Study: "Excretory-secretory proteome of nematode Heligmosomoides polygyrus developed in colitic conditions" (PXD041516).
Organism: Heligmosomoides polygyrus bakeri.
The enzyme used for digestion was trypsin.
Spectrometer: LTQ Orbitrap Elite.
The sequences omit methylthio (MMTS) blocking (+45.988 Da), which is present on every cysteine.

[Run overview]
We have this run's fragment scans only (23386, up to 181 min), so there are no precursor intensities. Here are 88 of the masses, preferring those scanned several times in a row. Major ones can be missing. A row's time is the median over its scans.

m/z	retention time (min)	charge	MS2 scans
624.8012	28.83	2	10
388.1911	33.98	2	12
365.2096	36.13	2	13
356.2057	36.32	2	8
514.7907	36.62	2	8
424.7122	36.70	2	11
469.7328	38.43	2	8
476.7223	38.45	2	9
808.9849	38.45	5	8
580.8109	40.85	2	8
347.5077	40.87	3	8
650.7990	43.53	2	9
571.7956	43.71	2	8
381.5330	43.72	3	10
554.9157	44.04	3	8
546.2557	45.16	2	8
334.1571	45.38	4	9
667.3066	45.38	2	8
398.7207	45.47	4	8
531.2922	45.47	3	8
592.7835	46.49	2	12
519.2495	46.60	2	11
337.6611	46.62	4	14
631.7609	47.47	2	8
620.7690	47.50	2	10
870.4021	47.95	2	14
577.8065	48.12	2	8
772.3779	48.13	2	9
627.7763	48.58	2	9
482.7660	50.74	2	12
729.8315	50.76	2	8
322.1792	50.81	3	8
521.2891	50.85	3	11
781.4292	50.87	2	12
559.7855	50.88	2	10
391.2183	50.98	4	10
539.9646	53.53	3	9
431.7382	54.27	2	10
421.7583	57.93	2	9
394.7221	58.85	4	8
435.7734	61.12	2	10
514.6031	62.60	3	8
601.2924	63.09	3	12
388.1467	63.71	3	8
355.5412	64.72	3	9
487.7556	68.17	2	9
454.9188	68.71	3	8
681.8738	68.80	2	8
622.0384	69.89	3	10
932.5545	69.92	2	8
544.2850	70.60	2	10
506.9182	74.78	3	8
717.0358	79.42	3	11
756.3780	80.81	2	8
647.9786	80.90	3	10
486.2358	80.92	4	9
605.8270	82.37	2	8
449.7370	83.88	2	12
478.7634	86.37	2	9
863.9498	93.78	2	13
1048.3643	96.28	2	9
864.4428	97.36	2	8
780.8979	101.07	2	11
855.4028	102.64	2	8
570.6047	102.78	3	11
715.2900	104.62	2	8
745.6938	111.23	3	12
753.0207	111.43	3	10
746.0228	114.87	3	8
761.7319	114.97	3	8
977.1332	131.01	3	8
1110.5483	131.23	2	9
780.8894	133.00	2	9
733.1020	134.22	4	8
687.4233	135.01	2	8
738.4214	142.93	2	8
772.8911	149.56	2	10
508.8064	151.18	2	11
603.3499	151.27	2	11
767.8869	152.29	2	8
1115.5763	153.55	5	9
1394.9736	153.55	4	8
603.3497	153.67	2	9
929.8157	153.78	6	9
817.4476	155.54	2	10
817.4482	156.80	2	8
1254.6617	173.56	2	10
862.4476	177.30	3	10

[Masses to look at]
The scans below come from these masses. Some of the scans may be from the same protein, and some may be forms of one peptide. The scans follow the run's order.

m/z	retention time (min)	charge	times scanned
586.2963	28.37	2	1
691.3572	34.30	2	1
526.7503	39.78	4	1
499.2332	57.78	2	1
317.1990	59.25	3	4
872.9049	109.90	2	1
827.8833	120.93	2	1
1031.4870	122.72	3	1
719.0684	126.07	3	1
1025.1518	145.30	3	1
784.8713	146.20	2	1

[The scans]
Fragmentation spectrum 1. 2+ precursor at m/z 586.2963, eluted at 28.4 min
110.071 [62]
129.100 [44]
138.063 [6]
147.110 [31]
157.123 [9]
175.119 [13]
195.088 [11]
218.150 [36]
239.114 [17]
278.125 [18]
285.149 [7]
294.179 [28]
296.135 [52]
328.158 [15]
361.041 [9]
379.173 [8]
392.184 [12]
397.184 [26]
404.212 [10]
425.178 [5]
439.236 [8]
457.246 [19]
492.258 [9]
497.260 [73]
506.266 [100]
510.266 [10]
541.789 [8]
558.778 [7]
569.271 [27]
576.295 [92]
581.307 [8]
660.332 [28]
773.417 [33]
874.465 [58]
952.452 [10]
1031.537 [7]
Proposed peptide: SAHTLANAGEAK via the M+2 peak (90%)
Peak annotations:
m/z 110.071: imm H
m/z 218.150: y2
m/z 239.114: internal HT
m/z 278.125: b3-18
m/z 296.135: b3
m/z 379.173: b4-18
m/z 397.184: b4
m/z 404.212: y4
m/z 457.246: y5-18
m/z 492.258: b5-18
m/z 497.260: y10-18(2+)
m/z 506.266: y10(2+)
m/z 510.266: b5
m/z 541.789: y11(2+)
m/z 576.295: precursor-18(2+)
m/z 581.307: b6
m/z 660.332: y7
m/z 773.417: y8
m/z 874.465: y9
m/z 952.452: b10

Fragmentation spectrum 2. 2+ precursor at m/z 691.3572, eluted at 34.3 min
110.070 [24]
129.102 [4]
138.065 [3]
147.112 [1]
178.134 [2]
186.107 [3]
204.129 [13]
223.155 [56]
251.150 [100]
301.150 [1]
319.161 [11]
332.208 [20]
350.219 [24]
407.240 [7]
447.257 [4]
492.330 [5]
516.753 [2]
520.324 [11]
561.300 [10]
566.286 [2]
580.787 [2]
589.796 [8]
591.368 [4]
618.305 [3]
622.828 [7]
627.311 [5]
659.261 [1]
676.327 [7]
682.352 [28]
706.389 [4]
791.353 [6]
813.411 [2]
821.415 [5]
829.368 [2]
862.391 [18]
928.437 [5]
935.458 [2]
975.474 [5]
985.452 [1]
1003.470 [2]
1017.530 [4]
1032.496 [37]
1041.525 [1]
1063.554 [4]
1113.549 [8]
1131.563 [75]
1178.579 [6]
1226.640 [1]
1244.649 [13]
Proposed peptide: HLVGIADDNKDGK (99%)
Peak annotations:
m/z 110.070: imm H
m/z 129.102: y1-18
m/z 147.112: y1
m/z 223.155: a2
m/z 251.150: b2
m/z 301.150: y3-18
m/z 319.161: y3
m/z 332.208: b3-18
m/z 350.219: b3
m/z 407.240: b4
m/z 447.257: y4
m/z 492.330: a5
m/z 516.753: y10(2+)
m/z 520.324: b5
m/z 561.300: y5
m/z 566.286: y11(2+)
m/z 580.787: b11-18(2+)
m/z 589.796: b11(2+)
m/z 591.368: b6
m/z 618.305: b12(2+)
m/z 622.828: y12(2+)
m/z 676.327: y6
m/z 682.352: precursor-18(2+)
m/z 706.389: b7
m/z 791.353: y7
m/z 821.415: b8
m/z 862.391: y8
m/z 935.458: b9
m/z 975.474: y9
m/z 1032.496: y10
m/z 1063.554: b10
m/z 1113.549: y11-18
m/z 1131.563: y11
m/z 1178.579: b11
m/z 1226.640: y12-18
m/z 1244.649: y12

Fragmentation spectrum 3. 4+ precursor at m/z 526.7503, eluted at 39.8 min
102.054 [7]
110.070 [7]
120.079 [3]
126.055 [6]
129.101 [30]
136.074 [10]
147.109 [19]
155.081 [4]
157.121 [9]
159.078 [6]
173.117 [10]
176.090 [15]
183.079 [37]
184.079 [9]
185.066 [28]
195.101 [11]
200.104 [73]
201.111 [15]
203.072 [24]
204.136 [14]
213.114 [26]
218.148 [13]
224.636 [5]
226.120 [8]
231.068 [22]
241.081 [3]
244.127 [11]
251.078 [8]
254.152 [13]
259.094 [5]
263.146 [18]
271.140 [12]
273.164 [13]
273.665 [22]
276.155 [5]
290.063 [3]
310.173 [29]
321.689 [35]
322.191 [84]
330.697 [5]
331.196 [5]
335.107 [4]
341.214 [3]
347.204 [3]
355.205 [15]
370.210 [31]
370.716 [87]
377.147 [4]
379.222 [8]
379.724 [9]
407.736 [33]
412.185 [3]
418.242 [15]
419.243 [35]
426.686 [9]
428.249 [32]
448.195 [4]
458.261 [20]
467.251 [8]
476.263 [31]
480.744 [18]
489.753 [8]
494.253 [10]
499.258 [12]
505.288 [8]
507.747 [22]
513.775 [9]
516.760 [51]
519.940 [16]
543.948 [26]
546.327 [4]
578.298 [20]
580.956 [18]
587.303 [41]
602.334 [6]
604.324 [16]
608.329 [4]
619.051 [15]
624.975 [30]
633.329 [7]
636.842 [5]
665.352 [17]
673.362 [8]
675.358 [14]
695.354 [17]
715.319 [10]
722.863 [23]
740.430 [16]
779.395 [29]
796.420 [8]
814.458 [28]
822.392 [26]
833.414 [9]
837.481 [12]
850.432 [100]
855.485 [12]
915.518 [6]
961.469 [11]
Proposed peptide: DDNEGKDGVEETPIKEEAK via the M+1 peak (99%)
Peak annotations:
m/z 102.054: imm E
m/z 129.101: y1-18
m/z 218.148: y2
m/z 407.736: y7(2+)
m/z 458.261: y8(2+)
m/z 513.775: y9-18(2+)
m/z 543.948: y15(3+)
m/z 578.298: y10-18(2+)
m/z 587.303: y10(2+)
m/z 604.324: y5
m/z 624.975: y17(3+)
m/z 636.842: y11(2+)
m/z 665.352: y12(2+)
m/z 722.863: y13(2+)
m/z 814.458: y7
m/z 915.518: y8

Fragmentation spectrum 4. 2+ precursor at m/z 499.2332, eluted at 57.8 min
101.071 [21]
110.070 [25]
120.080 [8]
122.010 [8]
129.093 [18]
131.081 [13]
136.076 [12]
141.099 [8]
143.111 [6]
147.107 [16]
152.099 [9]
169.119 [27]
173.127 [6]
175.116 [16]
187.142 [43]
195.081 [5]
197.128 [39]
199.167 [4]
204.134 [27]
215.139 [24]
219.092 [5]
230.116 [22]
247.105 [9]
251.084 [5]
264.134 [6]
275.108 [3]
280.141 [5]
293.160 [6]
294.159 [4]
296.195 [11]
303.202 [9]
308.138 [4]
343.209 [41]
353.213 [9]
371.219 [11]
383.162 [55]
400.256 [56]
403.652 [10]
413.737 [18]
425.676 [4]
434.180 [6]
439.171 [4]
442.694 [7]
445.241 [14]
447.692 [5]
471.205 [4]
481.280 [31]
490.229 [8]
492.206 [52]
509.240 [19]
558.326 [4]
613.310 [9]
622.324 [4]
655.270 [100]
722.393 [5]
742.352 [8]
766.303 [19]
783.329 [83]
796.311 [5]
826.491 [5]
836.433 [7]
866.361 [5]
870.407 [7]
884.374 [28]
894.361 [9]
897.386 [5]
Proposed peptide: LTQYCPAR (99%)
Peak annotations:
m/z 101.071: imm Q
m/z 136.076: imm Y
m/z 175.116: y1
m/z 187.142: a2
m/z 197.128: b2-18
m/z 215.139: b2
m/z 343.209: y3
m/z 434.180: y7-17(2+)
m/z 442.694: y7(2+)
m/z 490.229: precursor-18(2+)
m/z 492.206: y4
m/z 766.303: y6-17
m/z 783.329: y6
m/z 866.361: y7-18
m/z 884.374: y7

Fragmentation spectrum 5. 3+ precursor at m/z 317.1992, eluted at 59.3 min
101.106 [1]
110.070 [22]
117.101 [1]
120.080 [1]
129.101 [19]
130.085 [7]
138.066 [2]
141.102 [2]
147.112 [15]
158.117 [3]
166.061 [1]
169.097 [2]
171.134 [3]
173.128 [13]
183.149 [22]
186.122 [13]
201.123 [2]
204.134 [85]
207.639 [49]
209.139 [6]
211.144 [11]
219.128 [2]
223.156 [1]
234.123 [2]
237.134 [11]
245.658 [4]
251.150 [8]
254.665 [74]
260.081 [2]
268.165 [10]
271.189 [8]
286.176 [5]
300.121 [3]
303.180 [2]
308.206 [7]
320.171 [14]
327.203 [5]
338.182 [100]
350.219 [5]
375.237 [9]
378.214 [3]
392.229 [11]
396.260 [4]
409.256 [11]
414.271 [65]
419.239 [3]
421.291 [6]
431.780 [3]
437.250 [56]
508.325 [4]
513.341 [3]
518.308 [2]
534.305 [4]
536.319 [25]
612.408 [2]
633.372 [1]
Proposed peptide: unidentified

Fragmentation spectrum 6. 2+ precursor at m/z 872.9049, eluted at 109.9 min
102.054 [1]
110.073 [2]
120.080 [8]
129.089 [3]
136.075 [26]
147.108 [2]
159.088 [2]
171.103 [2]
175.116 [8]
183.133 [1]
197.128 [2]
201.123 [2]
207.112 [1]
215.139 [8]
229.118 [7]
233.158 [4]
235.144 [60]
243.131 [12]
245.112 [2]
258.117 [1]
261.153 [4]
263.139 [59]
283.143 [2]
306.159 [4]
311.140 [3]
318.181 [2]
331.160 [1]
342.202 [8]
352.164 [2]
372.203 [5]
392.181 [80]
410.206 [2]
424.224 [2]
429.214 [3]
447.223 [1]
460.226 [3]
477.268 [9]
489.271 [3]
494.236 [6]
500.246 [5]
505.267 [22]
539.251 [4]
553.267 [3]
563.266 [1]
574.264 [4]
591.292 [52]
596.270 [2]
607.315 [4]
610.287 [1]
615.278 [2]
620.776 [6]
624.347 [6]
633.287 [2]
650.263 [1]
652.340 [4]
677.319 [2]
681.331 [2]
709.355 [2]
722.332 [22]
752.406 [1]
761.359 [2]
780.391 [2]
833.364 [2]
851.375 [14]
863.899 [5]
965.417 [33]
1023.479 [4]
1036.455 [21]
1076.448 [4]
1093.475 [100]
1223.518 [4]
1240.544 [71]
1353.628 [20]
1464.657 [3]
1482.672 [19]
Proposed peptide: YVELFGANEMPSTMR (99%)
Peak annotations:
m/z 102.054: imm E
m/z 120.080: imm F
m/z 136.075: imm Y
m/z 201.123: internal VE-28
m/z 229.118: internal VE
m/z 235.144: a2
m/z 263.139: b2
m/z 306.159: y2
m/z 318.181: internal LFG
m/z 342.202: internal VEL
m/z 392.181: b3
m/z 447.223: internal ELFG
m/z 477.268: a4
m/z 489.271: internal VELF
m/z 494.236: y4
m/z 505.267: b4
m/z 574.264: y5-17
m/z 591.292: y5
m/z 620.776: y11(2+)
m/z 652.340: b5
m/z 677.319: y12(2+)
m/z 709.355: b6
m/z 722.332: y6
m/z 780.391: b7
m/z 833.364: y7-18
m/z 851.375: y7
m/z 863.899: precursor-18(2+)
m/z 965.417: y8
m/z 1023.479: b9
m/z 1036.455: y9
m/z 1076.448: y10-17
m/z 1093.475: y10
m/z 1223.518: y11-17
m/z 1240.544: y11
m/z 1353.628: y12
m/z 1464.657: y13-18
m/z 1482.672: y13

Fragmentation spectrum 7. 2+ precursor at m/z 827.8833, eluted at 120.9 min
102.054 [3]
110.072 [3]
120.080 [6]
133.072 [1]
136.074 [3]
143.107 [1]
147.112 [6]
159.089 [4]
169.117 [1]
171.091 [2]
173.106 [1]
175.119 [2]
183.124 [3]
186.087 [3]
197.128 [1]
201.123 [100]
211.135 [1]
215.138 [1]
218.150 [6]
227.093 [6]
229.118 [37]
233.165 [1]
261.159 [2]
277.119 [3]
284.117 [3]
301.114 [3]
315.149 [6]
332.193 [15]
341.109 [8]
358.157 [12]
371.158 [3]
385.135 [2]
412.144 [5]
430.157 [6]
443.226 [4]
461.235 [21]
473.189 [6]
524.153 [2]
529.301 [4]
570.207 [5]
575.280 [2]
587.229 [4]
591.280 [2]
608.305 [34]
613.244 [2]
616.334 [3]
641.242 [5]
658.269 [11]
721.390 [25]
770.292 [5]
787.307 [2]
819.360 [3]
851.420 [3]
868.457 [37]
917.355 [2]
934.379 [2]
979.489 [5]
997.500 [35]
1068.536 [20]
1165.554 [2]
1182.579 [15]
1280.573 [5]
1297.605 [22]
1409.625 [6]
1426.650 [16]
Proposed peptide: DIEDNAEFLFENAK (99%)
Peak annotations:
m/z 102.054: imm E
m/z 120.080: imm F
m/z 147.112: y1
m/z 186.087: internal NA
m/z 201.123: a2
m/z 218.150: y2
m/z 229.118: b2
m/z 233.165: internal FL-28
m/z 261.159: internal FL
m/z 277.119: internal EF
m/z 301.114: internal DNA
m/z 332.193: y3
m/z 358.157: b3
m/z 430.157: internal EDNA
m/z 443.226: y4-18
m/z 461.235: y4
m/z 473.189: b4
m/z 570.207: b5-17
m/z 587.229: b5
m/z 591.280: y5-17
m/z 608.305: y5
m/z 641.242: b6-17
m/z 658.269: b6
m/z 721.390: y6
m/z 787.307: b7
m/z 868.457: y7
m/z 917.355: b8-17
m/z 934.379: b8
m/z 979.489: y8-18
m/z 997.500: y8
m/z 1068.536: y9
m/z 1165.554: y10-17
m/z 1182.579: y10
m/z 1280.573: y11-17
m/z 1297.605: y11
m/z 1409.625: y12-17
m/z 1426.650: y12

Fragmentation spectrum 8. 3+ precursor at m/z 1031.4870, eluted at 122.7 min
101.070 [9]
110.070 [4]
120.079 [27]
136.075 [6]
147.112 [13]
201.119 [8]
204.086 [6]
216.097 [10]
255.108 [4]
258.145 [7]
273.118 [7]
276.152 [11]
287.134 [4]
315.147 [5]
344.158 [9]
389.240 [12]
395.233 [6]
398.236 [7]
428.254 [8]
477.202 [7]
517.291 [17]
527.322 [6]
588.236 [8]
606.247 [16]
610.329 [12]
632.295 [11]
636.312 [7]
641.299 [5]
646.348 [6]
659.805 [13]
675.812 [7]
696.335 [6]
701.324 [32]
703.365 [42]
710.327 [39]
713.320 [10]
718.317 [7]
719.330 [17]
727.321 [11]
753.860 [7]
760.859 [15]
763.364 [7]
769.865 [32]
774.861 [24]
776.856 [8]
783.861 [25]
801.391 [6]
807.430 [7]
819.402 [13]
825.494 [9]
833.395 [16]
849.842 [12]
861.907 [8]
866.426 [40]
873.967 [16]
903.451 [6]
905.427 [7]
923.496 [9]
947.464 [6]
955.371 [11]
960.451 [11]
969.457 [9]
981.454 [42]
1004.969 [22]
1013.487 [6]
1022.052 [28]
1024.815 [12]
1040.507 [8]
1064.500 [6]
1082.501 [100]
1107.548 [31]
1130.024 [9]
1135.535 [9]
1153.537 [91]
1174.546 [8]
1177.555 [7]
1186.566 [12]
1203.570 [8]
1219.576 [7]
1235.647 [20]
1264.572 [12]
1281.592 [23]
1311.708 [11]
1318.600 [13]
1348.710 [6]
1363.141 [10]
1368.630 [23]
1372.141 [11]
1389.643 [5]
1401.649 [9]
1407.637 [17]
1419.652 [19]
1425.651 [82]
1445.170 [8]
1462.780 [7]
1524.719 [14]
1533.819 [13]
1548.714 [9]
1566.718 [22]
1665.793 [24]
Proposed peptide: LSM[Oxidation]EEIIAHYDTFVGSQATDYGEQLQ[Deamidated]K via the M+2 peak (90%)
Peak annotations:
m/z 101.070: imm Q
m/z 110.070: imm H
m/z 120.079: imm F
m/z 136.075: imm Y
m/z 147.112: y1
m/z 216.097: internal SQ
m/z 255.108: internal GSQ-18
m/z 258.145: y2-18
m/z 273.118: internal GSQ
m/z 276.152: y2
m/z 287.134: internal SQA
m/z 344.158: internal GSQA
m/z 389.240: y3
m/z 477.202: b4
m/z 588.236: b5-18
m/z 606.247: b5
m/z 632.295: y11-18(2+)
m/z 641.299: y11(2+)
m/z 646.348: y5
m/z 659.805: b11(2+)
m/z 675.812: y12-18(2+)
m/z 701.324: b6-18
m/z 703.365: y6
m/z 710.327: b12(2+)
m/z 713.320: y13(2+)
m/z 719.330: b6
m/z 753.860: y14-18(2+)
m/z 774.861: b13-18(2+)
m/z 783.861: b13(2+)
m/z 833.395: b14(2+)
m/z 861.907: b15(2+)
m/z 866.426: y7
m/z 903.451: b8
m/z 905.427: b16(2+)
m/z 960.451: b17-18(2+)
m/z 969.457: b17(2+)
m/z 981.454: y8
m/z 1004.969: b18(2+)
m/z 1024.815: precursor-18(3+)
m/z 1040.507: b9
m/z 1064.500: y9-18
m/z 1082.501: y9
m/z 1130.024: y20(2+)
m/z 1135.535: y10-18
m/z 1153.537: y10
m/z 1177.555: y21-18(2+)
m/z 1186.566: y21(2+)
m/z 1203.570: b10
m/z 1264.572: y11-17
m/z 1281.592: y11
m/z 1318.600: b11
m/z 1363.141: y24-18(2+)
m/z 1368.630: y12
m/z 1372.141: y24(2+)
m/z 1401.649: b12-18
m/z 1407.637: y13-18
m/z 1419.652: b12
m/z 1425.651: y13
m/z 1524.719: y14
m/z 1548.714: b13-18
m/z 1566.718: b13
m/z 1665.793: b14

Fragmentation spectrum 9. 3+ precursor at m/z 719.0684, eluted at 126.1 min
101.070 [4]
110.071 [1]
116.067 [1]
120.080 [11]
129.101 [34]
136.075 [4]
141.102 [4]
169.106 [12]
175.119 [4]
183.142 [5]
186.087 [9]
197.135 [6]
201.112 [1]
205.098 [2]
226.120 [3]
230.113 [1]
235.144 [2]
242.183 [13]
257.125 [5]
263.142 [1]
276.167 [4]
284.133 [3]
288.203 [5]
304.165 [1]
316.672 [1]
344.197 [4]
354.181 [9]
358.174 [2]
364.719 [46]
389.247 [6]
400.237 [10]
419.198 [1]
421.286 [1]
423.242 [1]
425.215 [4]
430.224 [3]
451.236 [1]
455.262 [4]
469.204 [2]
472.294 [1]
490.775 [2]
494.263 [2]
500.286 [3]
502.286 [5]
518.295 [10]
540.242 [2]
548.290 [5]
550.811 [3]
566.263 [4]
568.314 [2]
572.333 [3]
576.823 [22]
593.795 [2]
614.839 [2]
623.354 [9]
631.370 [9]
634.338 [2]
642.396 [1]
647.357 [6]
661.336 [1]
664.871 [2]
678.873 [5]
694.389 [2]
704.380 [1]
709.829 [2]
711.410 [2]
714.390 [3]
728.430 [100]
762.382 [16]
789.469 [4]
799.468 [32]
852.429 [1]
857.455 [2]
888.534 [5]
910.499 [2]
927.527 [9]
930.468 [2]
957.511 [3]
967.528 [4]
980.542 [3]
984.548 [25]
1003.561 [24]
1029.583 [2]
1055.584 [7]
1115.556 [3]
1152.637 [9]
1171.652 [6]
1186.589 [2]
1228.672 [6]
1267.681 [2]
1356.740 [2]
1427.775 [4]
Proposed peptide: LKPVFGFVDPAGQAPLEITR (99%)
Peak annotations:
m/z 101.070: imm Q
m/z 120.080: imm F
m/z 175.119: y1
m/z 186.087: internal GQ
m/z 205.098: internal FG
m/z 226.120: internal PAG
m/z 242.183: b2
m/z 257.125: internal AGQ
m/z 276.167: y2
m/z 304.165: internal VFG
m/z 344.197: internal PVF
m/z 364.719: y6(2+)
m/z 389.247: y3
m/z 400.237: y7(2+)
m/z 421.286: b4-17
m/z 425.215: internal PAGQA
m/z 451.236: internal VFGF
m/z 455.262: y8-18(2+)
m/z 472.294: internal KPVF
m/z 500.286: y4-18
m/z 502.286: b9(2+)
m/z 518.295: y4
m/z 548.290: internal PVFGF
m/z 550.811: b10(2+)
m/z 568.314: y11-17(2+)
m/z 576.823: y11(2+)
m/z 614.839: b12(2+)
m/z 631.370: y5
m/z 634.338: y12(2+)
m/z 642.396: b6
m/z 647.357: internal PVFGFV
m/z 678.873: b13(2+)
m/z 711.410: y6-17
m/z 714.390: b14(2+)
m/z 728.430: y6
m/z 789.469: b7
m/z 799.468: y7
m/z 888.534: b8
m/z 910.499: y8-17
m/z 927.527: y8
m/z 957.511: y18(2+)
m/z 967.528: y9-17
m/z 984.548: y9
m/z 1003.561: b9
m/z 1055.584: y10
m/z 1152.637: y11
m/z 1171.652: b11
m/z 1228.672: b12
m/z 1267.681: y12
m/z 1356.740: b13
m/z 1427.775: b14

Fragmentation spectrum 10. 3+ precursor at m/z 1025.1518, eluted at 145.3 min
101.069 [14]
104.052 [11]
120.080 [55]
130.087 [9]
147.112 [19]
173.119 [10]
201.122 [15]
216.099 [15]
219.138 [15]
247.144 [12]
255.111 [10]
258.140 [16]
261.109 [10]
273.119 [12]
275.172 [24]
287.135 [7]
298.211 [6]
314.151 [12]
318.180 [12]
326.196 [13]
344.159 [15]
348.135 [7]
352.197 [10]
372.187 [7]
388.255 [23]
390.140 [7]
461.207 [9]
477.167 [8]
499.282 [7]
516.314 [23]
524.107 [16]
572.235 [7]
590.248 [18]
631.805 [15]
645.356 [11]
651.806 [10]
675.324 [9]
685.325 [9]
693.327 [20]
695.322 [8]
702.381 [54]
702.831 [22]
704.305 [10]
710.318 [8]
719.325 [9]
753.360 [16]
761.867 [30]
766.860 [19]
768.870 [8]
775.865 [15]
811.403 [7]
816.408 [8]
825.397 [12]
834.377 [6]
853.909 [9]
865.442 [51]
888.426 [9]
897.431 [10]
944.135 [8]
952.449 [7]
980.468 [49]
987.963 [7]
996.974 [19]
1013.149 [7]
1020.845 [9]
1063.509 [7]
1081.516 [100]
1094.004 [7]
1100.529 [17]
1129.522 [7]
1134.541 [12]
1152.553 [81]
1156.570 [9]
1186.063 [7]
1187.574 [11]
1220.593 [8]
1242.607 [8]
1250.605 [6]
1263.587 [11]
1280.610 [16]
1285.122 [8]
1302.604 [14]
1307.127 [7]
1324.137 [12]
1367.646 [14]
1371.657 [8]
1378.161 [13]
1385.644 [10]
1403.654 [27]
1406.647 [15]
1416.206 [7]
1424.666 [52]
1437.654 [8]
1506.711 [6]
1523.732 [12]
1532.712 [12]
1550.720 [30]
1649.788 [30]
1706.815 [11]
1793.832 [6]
Proposed peptide: LSMEEIIAHYDTFVGSQATDYGEQLQK (99%)
Peak annotations:
m/z 104.052: imm M
m/z 120.080: imm F
m/z 130.087: y1-17
m/z 147.112: y1
m/z 201.122: b2
m/z 216.099: internal SQ
m/z 247.144: internal FV
m/z 255.111: internal GSQ-18
m/z 273.119: internal GSQ
m/z 275.172: y2
m/z 287.135: internal SQA
m/z 298.211: internal IIA
m/z 314.151: b3-18
m/z 344.159: internal GSQA
m/z 372.187: internal VGSQ
m/z 388.255: y3
m/z 461.207: b4
m/z 477.167: internal SMEE
m/z 499.282: y4-17
m/z 516.314: y4
m/z 572.235: b5-18
m/z 590.248: b5
m/z 631.805: y11-18(2+)
m/z 645.356: y5
m/z 651.806: b11(2+)
m/z 675.324: y12-18(2+)
m/z 685.325: b6-18
m/z 693.327: b12-18(2+)
m/z 702.381: y6
m/z 753.360: y14-18(2+)
m/z 766.860: b13-18(2+)
m/z 775.865: b13(2+)
m/z 825.397: b14(2+)
m/z 853.909: b15(2+)
m/z 865.442: y7
m/z 888.426: b16-18(2+)
m/z 897.431: b16(2+)
m/z 952.449: b17-18(2+)
m/z 980.468: y8
m/z 987.963: b18-18(2+)
m/z 996.974: b18(2+)
m/z 1063.509: y9-18
m/z 1081.516: y9
m/z 1094.004: y19(2+)
m/z 1129.522: y20(2+)
m/z 1134.541: y10-18
m/z 1152.553: y10
m/z 1186.063: y21(2+)
m/z 1187.574: b10
m/z 1242.607: y22(2+)
m/z 1263.587: y11-17
m/z 1280.610: y11
m/z 1302.604: b11
m/z 1307.127: y23(2+)
m/z 1367.646: y12
m/z 1371.657: y24(2+)
m/z 1385.644: b12-18
m/z 1403.654: b12
m/z 1406.647: y13-18
m/z 1424.666: y13
m/z 1506.711: y14-17
m/z 1523.732: y14
m/z 1532.712: b13-18
m/z 1550.720: b13
m/z 1649.788: b14
m/z 1706.815: b15
m/z 1793.832: b16

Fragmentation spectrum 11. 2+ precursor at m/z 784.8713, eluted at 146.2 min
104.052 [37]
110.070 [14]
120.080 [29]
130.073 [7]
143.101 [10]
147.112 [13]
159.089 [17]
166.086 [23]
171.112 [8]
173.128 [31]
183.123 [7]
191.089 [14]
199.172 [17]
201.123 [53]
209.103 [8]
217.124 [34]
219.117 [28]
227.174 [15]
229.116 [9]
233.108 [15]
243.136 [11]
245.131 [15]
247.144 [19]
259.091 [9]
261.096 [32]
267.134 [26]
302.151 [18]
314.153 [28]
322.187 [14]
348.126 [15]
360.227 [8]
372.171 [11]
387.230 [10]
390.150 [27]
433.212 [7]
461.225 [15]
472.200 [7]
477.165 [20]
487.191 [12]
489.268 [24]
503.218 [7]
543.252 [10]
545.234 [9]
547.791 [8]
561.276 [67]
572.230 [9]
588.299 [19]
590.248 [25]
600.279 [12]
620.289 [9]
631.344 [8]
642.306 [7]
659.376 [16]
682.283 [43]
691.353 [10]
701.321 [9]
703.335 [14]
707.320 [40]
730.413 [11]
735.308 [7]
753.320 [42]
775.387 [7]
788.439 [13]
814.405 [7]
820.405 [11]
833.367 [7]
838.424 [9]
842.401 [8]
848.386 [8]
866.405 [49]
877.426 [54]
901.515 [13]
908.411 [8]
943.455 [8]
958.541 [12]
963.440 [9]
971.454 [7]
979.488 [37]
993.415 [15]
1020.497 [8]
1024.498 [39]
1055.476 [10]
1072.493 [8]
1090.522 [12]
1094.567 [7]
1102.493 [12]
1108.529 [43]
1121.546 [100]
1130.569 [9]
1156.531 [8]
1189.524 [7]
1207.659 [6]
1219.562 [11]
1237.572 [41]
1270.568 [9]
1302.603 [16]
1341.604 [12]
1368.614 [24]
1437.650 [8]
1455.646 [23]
Against scan 10, the neutral mass is about 1504.71 Da lighter. Recurring here: scan 10's b2, b5 and b11.
Proposed peptide: LSMEEIIAHYDTF (99%)
Peak annotations:
m/z 104.052: imm M
m/z 110.070: imm H
m/z 120.080: imm F
m/z 166.086: y1
m/z 173.128: a2
m/z 201.123: b2
m/z 267.134: y2
m/z 314.153: b3-18
m/z 322.187: internal IAH
m/z 477.165: internal SMEE
m/z 487.191: internal AHYD
m/z 503.218: internal MEEI
m/z 590.248: b5
m/z 682.283: y5
m/z 703.335: b6
m/z 735.308: y6-18
m/z 753.320: y6
m/z 848.386: y7-18
m/z 866.405: y7
m/z 979.488: y8
m/z 1090.522: y9-18
m/z 1108.529: y9
m/z 1219.562: y10-18
m/z 1237.572: y10
m/z 1302.603: b11
m/z 1368.614: y11
m/z 1455.646: y12

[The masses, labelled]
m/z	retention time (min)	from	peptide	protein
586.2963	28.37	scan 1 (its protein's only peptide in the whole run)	SAHTLANAGEAK via the M+2 peak	MSP domain-containing protein (A0A183FXY2) (rests on one peptide)
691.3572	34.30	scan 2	HLVGIADDNKDGK	Reticulocalbin-3 (A0A183FJM4)
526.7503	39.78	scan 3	DDNEGKDGVEETPIKEEAK via the M+1 peak	RRM domain-containing protein (A0A183FI63)
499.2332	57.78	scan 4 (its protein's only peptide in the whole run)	LTQYCPAR	Uncharacterized protein (A0A3P8AXB6) (rests on one peptide)
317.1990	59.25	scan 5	unassigned	-
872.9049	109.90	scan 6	YVELFGANEMPSTMR	RRM domain-containing protein (A0A183FI63)
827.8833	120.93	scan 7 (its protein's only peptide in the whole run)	DIEDNAEFLFENAK	TIL domain-containing protein (A0A183G3Z2) (rests on one peptide)
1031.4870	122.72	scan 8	LSM[Oxidation]EEIIAHYDTFVGSQATDYGEQLQ[Deamidated]K via the M+2 peak	Reticulocalbin-3 (A0A183FJM4)
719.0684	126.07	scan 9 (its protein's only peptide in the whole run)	LKPVFGFVDPAGQAPLEITR	MSP domain-containing protein (A0A183FXY2) (rests on one peptide)
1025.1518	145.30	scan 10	LSMEEIIAHYDTFVGSQATDYGEQLQK	Reticulocalbin-3 (A0A183FJM4)
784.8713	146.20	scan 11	LSMEEIIAHYDTF	Reticulocalbin-3 (A0A183FJM4)

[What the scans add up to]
- Scans 1 and 9: 2 peptides of MSP domain-containing protein (HPBE_LOCUS13456, A0A183FXY2). These scans cover residues 19-30 and 45-64 of its 110 residues.
- Scans 2, 8, 10 and 11: 3 peptides of Reticulocalbin-3 (HPBE_LOCUS7240, A0A183FJM4). These scans cover residues 226-265 of its 271 residues.
- Scans 3 and 6: 2 peptides of RRM domain-containing protein (HPBE_LOCUS6544, A0A183FI63). These scans cover residues 29-47 and 333-347 of its 437 residues.